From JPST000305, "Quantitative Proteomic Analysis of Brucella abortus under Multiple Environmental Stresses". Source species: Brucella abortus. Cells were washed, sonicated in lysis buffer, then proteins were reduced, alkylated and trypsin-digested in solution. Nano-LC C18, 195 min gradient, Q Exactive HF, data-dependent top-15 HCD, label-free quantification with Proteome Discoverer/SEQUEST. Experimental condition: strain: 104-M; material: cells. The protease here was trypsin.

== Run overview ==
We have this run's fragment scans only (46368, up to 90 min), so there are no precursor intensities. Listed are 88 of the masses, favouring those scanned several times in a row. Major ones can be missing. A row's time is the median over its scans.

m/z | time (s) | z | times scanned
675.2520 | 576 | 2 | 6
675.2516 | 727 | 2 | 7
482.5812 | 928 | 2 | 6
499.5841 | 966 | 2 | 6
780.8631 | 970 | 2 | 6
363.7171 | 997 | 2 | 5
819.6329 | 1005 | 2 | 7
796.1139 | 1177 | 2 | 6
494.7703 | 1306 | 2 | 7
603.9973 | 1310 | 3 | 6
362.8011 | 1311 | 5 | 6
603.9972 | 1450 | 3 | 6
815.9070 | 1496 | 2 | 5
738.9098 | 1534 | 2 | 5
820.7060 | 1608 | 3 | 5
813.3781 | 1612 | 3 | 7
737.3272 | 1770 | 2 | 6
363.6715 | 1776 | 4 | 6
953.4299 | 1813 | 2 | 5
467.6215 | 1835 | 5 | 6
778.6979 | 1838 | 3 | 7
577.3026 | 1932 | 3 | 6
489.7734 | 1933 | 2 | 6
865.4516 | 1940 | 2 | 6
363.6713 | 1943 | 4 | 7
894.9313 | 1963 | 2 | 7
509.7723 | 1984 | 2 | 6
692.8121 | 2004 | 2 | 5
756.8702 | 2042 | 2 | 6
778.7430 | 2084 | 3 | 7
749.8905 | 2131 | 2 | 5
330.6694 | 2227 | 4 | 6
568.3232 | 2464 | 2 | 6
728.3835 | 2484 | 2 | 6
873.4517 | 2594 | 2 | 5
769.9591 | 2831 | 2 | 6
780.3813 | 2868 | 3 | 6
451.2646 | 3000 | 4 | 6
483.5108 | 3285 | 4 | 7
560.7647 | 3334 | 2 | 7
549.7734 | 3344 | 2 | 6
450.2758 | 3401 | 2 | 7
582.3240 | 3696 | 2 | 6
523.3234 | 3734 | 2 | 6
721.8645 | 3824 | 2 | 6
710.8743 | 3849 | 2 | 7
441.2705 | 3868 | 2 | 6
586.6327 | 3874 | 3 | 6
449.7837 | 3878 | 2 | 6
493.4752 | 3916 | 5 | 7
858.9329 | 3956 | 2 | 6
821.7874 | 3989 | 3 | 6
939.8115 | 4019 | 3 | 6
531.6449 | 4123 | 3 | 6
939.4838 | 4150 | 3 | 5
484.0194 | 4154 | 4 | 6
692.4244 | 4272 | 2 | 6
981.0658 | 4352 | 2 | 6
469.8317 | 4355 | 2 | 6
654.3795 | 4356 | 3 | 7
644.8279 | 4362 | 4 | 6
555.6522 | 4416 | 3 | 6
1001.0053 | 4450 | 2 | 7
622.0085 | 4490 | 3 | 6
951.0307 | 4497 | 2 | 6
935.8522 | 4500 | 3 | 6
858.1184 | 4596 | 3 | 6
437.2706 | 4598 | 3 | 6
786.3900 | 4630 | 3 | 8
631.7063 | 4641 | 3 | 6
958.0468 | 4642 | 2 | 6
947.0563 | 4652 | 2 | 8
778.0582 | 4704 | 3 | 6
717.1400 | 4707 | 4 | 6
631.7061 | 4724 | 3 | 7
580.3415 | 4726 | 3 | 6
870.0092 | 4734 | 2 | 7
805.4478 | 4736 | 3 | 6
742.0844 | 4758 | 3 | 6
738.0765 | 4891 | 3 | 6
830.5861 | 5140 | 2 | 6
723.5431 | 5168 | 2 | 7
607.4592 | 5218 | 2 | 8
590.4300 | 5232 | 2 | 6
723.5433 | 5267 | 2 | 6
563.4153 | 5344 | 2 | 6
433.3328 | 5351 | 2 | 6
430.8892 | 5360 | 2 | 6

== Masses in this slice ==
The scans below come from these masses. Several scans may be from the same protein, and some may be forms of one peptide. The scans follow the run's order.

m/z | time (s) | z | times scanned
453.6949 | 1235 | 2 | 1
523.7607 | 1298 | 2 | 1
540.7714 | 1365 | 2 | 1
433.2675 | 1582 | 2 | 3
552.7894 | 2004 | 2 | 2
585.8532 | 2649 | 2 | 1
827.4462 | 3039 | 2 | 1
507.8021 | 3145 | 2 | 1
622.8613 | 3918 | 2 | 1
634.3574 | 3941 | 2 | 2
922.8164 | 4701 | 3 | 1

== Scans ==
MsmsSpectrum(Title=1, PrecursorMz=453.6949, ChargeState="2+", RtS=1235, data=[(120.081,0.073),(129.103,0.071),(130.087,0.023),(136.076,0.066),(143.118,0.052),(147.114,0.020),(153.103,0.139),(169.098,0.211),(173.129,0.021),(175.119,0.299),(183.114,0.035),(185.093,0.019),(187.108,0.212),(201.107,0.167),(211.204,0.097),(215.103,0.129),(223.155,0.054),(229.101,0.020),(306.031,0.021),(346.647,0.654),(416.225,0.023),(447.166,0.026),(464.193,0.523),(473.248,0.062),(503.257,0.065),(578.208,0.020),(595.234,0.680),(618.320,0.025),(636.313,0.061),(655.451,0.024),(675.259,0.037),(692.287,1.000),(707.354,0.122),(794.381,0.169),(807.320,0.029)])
Fragment annotation:
  175.12 y1
  464.19 y3
  595.23 y4
  692.29 y5
  346.65 y5^2+
  807.32 y6
  215.10 b2
  447.17 y3-NH3
  578.21 y4-NH3
  675.26 y5-NH3
  187.11 a2
  201.11 PM-CO internal
  229.10 PM internal
Candidates:
- VDPMC[+57.0215]ER: very strong
From: Stress-response A/B barrel domain-containing protein (BruAb1_0180, Q57FJ3)
Probable second peptide in the scan: ISAYGPGSR, charge 2, m/z 454.24; its peaks: y4 416.23, y5 473.25, y6 636.31, y8 794.38

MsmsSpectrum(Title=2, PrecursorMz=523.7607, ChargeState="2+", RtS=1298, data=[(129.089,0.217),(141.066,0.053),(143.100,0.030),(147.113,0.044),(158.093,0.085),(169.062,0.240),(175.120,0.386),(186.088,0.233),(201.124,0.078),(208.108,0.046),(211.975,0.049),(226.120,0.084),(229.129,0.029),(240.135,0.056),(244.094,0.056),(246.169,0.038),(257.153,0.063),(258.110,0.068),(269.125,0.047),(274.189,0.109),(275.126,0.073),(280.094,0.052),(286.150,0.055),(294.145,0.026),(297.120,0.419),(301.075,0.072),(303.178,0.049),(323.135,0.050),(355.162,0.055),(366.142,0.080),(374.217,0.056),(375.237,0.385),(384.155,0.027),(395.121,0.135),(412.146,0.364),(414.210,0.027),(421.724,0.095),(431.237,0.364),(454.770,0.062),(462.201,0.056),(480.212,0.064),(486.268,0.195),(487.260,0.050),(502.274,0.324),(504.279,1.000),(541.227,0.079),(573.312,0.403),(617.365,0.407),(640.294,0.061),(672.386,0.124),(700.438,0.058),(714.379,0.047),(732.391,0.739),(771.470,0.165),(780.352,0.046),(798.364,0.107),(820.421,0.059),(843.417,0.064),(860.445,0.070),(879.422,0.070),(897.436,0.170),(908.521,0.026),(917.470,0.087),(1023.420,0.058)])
Fragment annotation:
  175.12 y1
  274.19 y2
  375.24 y3
  504.28 y4
  617.37 y5
  732.39 y6
  860.45 y7
  917.47 y8
  158.09 y1-NH3
  486.27 y4-H2O
  714.38 y6-H2O
  843.42 y7-NH3
  421.72 y7-H2O^2+
  169.06 b2-H2O
  297.12 b3-H2O
  412.15 b4-H2O
  186.09 GQ internal
  201.12 TV internal
  244.09 QD internal
Candidates:
- EGQDIETVR: very strong
From: Stress-response A/B barrel domain-containing protein (BruAb1_0180, Q57FJ3)
Probable second peptide in the scan: EKPQEGEVVAAGAGAR, charge 3, m/z 523.61; its peaks: y3 303.18, y4 374.22, y5 431.24, y6 502.27, y7 573.31, b7 798.36, b8 897.44

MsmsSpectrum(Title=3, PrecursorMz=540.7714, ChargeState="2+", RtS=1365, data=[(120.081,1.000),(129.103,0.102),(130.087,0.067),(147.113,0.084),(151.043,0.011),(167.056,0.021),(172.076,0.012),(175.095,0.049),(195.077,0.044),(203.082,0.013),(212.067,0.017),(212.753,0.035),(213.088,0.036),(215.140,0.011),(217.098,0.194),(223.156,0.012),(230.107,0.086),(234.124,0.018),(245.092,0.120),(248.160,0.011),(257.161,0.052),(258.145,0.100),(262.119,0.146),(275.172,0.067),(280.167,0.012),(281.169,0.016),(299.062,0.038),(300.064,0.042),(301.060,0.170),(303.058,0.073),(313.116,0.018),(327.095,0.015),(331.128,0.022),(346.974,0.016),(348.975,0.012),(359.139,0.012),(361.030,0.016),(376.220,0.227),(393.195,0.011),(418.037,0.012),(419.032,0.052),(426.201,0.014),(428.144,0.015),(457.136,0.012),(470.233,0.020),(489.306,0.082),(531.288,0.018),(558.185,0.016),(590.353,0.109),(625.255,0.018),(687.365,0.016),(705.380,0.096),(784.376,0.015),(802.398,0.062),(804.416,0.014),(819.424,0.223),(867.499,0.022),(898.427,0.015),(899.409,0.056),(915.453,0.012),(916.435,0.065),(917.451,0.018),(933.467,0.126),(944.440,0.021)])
Fragment annotation:
  147.11 y1
  275.17 y2
  376.22 y3
  489.31 y4
  590.35 y5
  705.38 y6
  819.42 y7
  933.47 y8
  262.12 b2
  129.10 y1-H2O
  130.09 y1-NH3
  257.16 y2-H2O
  258.15 y2-NH3
  687.37 y6-H2O
  802.40 y7-NH3
  915.45 y8-H2O
  916.44 y8-NH3
  245.09 b2-NH3
  359.14 b3-NH3
  234.12 a2
  215.14 TL internal
  313.12 NDT-H2O internal
  331.13 NDT internal
  120.08 imm. F
Candidates:
- FNNDTLTQK: very strong
From: DUF945 domain-containing protein (BruAb1_0769, Q57DZ7)

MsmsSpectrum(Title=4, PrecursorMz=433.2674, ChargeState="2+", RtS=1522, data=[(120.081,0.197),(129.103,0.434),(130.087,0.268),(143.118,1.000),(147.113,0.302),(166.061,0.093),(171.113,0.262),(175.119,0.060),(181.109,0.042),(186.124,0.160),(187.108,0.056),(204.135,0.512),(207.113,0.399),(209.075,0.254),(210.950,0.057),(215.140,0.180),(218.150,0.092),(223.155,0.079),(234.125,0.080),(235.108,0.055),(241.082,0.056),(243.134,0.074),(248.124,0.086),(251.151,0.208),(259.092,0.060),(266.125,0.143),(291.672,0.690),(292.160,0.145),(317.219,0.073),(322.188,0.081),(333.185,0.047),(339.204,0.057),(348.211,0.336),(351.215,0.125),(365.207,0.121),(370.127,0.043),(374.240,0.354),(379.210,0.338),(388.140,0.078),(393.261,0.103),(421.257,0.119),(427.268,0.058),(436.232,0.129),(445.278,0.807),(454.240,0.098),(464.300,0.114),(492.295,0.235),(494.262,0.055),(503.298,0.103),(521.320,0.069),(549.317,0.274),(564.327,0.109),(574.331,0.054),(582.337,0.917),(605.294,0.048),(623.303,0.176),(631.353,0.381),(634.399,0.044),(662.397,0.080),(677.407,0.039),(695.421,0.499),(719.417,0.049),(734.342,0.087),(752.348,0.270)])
Fragment annotation: none
Candidates: unidentified

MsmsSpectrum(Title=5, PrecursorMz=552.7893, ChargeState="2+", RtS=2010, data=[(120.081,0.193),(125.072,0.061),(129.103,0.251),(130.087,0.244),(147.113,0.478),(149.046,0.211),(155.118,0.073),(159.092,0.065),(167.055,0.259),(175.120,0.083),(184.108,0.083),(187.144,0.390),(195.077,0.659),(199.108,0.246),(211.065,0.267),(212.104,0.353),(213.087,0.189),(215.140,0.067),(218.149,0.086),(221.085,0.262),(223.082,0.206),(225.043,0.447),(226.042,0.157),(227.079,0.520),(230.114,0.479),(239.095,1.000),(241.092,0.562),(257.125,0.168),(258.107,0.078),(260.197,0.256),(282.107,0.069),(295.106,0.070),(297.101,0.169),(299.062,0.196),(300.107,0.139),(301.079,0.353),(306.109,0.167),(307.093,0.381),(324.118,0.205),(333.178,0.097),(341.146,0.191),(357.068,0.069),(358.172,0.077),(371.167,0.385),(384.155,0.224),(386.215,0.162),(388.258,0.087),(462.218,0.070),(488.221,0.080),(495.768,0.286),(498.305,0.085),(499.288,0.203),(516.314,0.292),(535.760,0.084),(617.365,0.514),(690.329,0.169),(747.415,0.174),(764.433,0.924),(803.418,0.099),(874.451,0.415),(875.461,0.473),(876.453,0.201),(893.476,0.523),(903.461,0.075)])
Fragment annotation:
  147.11 y1
  260.20 y2
  388.26 y3
  516.31 y4
  617.37 y5
  764.43 y6
  893.48 y7
  495.77 y8^2+
  212.10 b2
  341.15 b3
  488.22 b4
  129.10 y1-H2O
  130.09 y1-NH3
  498.31 y4-H2O
  499.29 y4-NH3
  747.42 y6-NH3
  875.46 y7-H2O
  876.45 y7-NH3
  195.08 b2-NH3
  324.12 b3-NH3
  184.11 a2
  358.17 TQQ internal
  120.08 imm. F
Candidates:
- NPEFTQQLK: very strong
From: DUF945 domain-containing protein (BruAb1_0769, Q57DZ7)

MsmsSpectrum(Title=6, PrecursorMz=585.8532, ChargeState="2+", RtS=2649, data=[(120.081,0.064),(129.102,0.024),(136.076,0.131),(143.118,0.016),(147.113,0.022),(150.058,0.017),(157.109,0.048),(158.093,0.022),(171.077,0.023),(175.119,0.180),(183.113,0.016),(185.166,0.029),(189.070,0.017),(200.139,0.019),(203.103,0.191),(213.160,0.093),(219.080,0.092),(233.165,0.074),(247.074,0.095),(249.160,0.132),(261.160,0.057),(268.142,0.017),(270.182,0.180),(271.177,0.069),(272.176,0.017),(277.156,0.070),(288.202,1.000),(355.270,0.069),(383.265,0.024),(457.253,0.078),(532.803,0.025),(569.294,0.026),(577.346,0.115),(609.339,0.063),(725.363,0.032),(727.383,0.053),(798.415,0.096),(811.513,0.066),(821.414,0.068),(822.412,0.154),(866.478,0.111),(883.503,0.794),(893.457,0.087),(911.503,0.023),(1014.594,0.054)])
Fragment annotation:
  175.12 y1
  288.20 y2
  1014.59 y9
  883.50 b8
  157.11 y1-H2O
  158.09 y1-NH3
  271.18 y2-NH3
  268.14 b2-NH3
  866.48 b8-NH3
  577.35 p-NH3^2+
Candidates:
- RQVTLGLDLR: moderate
From: Multifunctional fusion protein (secF, Q57CH6), if the peptide is right

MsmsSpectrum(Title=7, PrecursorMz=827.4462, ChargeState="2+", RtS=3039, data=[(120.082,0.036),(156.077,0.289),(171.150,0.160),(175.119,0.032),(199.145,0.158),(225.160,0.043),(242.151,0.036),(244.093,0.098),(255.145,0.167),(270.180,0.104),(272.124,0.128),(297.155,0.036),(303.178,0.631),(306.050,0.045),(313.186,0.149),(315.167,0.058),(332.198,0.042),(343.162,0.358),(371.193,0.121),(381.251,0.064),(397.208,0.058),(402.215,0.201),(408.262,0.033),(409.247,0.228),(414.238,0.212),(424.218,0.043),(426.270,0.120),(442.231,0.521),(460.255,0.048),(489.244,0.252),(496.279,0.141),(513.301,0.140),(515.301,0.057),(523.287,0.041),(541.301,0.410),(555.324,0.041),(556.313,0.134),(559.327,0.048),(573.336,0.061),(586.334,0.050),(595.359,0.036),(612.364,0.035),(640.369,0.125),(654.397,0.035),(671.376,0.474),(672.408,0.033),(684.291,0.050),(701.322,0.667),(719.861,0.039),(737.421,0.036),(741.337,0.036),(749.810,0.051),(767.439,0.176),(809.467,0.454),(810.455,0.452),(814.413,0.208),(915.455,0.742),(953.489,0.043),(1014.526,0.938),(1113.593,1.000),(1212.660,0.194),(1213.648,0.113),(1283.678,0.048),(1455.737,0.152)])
Fragment annotation:
  175.12 y1
  303.18 y2
  489.24 y4
  701.32 y6
  814.41 y7
  915.46 y8
  1014.53 y9
  1113.59 y10
  1212.66 y11
  1455.74 y14
  199.15 b2
  371.19 b4
  442.23 b5
  541.30 b6
  640.37 b7
  684.29 y6-NH3
  719.86 y14-NH3^2+
  424.22 b5-H2O
  523.29 b6-H2O
  171.15 a2
  414.24 a5
  513.30 a6
  244.09 DQ internal
  270.18 AVV internal
  272.12 VGD internal
  343.16 VGDA internal
  397.21 IPDA internal
Candidates:
- VVGDAVVVTIPDADQR: very strong
From: Multifunctional fusion protein (secF, Q57CH6)

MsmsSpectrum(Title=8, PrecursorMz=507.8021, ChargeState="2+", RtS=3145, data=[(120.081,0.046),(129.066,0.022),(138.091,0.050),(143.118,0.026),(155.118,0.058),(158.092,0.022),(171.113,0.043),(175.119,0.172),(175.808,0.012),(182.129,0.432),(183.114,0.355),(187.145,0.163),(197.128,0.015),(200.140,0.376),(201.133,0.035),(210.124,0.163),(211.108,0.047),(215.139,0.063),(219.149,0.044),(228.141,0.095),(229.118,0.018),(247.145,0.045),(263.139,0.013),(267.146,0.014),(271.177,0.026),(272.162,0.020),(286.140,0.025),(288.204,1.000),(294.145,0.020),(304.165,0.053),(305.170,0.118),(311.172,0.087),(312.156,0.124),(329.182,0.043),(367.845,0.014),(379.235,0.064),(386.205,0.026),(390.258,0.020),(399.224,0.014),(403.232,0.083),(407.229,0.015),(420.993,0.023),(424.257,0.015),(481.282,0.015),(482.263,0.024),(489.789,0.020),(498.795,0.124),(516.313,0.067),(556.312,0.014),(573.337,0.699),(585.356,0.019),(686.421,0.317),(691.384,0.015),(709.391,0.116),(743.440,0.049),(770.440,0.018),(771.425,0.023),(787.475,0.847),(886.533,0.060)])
Fragment annotation:
  175.12 y1
  288.20 y2
  403.23 y3
  516.31 y4
  573.34 y5
  686.42 y6
  787.48 y7
  886.53 y8
  329.18 b3
  158.09 y1-NH3
  271.18 y2-NH3
  386.21 y3-NH3
  556.31 y5-NH3
  770.44 y7-NH3
  210.12 b2-H2O
  211.11 b2-NH3
  311.17 b3-H2O
  312.16 b3-NH3
  424.26 b4-H2O
  481.28 b5-H2O
  482.26 b5-NH3
  709.39 b7-H2O
  200.14 a2
  498.80 p-H2O^2+
  143.12 LG-CO internal
  171.11 LG internal
  187.15 TL-CO internal
  197.13 TL-H2O internal
  215.14 TL internal
  229.12 LD internal
  272.16 TLG internal
  286.14 GLD internal
  399.22 LGLD internal
Candidates:
- QVTLGLDLR: very strong
From: Multifunctional fusion protein (secF, Q57CH6)

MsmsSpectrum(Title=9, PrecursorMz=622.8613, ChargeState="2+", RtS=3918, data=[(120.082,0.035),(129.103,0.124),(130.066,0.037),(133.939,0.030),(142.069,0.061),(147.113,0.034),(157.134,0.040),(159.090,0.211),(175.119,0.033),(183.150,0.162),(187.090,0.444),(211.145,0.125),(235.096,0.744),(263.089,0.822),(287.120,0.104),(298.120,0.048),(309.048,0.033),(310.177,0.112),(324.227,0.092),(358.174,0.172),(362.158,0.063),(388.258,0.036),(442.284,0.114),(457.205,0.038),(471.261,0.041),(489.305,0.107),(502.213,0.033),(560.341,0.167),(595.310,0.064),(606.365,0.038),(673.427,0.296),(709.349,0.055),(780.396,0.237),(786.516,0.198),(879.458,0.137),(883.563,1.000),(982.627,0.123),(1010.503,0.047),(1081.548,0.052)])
Fragment annotation:
  147.11 y1
  388.26 y3
  489.31 y4
  560.34 y5
  673.43 y6
  786.52 y7
  883.56 y8
  442.28 y8^2+
  982.63 y9
  263.09 b2
  362.16 b3
  129.10 y1-H2O
  235.10 a2
  183.15 PL-CO internal
  211.15 PL internal
  324.23 PLL internal
Candidates:
- MMVPLLATQLK: very strong
From: DUF945 domain-containing protein (BruAb1_0769, Q57DZ7)

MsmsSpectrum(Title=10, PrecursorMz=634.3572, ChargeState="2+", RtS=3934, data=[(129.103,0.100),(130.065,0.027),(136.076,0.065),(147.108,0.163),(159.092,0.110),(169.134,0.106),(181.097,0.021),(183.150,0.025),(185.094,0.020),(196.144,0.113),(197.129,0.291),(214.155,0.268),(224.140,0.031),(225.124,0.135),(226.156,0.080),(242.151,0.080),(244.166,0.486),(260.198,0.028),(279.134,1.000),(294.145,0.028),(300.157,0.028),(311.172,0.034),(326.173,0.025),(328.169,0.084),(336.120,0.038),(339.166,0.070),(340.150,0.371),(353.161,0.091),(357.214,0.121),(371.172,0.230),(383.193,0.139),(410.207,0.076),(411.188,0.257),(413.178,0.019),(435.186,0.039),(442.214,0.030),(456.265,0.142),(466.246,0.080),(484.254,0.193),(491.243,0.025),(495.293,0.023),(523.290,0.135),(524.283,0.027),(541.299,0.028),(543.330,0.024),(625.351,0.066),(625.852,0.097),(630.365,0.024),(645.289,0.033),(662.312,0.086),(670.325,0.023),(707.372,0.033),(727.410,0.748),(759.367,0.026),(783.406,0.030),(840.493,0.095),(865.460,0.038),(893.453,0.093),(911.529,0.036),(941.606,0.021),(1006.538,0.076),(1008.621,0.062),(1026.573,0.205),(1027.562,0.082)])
Fragment annotation:
  244.17 y2
  543.33 y4
  630.37 y5
  727.41 y6
  840.49 y7
  911.53 y8
  456.27 y8^2+
  1026.57 y9
  242.15 b2
  541.30 b5
  129.10 y1-H2O
  226.16 y2-H2O
  224.14 b2-H2O
  225.12 b2-NH3
  339.17 b3-H2O
  340.15 b3-NH3
  410.21 b4-H2O
  411.19 b4-NH3
  523.29 b5-H2O
  707.37 b7-H2O
  893.45 b8-H2O
  1006.54 b9-H2O
  214.16 a2
  625.35 p-H2O^2+
  625.85 p-NH3^2+
  185.09 PS internal
  300.16 LDA internal
  353.16 PSW-H2O internal
  371.17 PSW internal
  484.25 LPSW internal
  159.09 imm. W
Candidates:
- QLDALPSWLPK: very strong
From: Multifunctional fusion protein (secF, Q57CH6)

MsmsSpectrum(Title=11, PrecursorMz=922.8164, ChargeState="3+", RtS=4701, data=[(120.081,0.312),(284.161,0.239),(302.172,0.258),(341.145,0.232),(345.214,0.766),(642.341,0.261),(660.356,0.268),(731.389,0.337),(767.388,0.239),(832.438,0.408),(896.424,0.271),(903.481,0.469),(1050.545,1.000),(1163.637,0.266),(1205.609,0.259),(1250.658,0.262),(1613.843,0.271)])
Fragment annotation:
  345.21 y3
  731.39 y7
  832.44 y8
  903.48 y9
  1050.55 y10
  1163.64 y11
  1250.66 y12
  302.17 b3
  660.36 b7
  284.16 b3-H2O
  642.34 b7-H2O
  341.15 PDQ internal
  120.08 imm. F
Candidates:
- SLTISASPDQPVTFASIFATASLDPTK via the M+1 peak: strong
From: DUF945 domain-containing protein (BruAb1_0769, Q57DZ7)

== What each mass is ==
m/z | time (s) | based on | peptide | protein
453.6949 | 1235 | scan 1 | VDPMC[+57.0215]ER | Stress-response A/B barrel domain-containing protein (Q57FJ3)
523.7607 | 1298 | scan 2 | EGQDIETVR | Stress-response A/B barrel domain-containing protein (Q57FJ3)
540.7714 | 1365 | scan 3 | FNNDTLTQK | DUF945 domain-containing protein (Q57DZ7)
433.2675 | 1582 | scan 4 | unknown | -
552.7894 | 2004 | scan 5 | NPEFTQQLK | DUF945 domain-containing protein (Q57DZ7)
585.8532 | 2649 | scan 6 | RQVTLGLDLR (uncertain) | secF, if the peptide is right
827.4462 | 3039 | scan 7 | VVGDAVVVTIPDADQR | secF
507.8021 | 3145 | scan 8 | QVTLGLDLR | secF
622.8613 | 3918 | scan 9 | MMVPLLATQLK | DUF945 domain-containing protein (Q57DZ7)
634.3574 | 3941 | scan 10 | QLDALPSWLPK | secF
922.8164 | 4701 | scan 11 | SLTISASPDQPVTFASIFATASLDPTK via the M+1 peak | DUF945 domain-containing protein (Q57DZ7)

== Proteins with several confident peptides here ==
- Scans 1 and 2: 2 peptides of Stress-response A/B barrel domain-containing protein (BruAb1_0180, Q57FJ3). These scans cover residues 12-20 and 43-49 of its 97 residues.
- Scans 3, 5, 9 and 11: 4 peptides of DUF945 domain-containing protein (BruAb1_0769, Q57DZ7). These scans cover residues 298-306, 328-347 and 359-385 of its 398 residues.
- Scans 7, 8 and 10: 3 peptides of Multifunctional fusion protein (secF, Q57CH6). These scans cover residues 31-41, 43-51 and 93-108 of its 845 residues. Scan 6 may belong here too.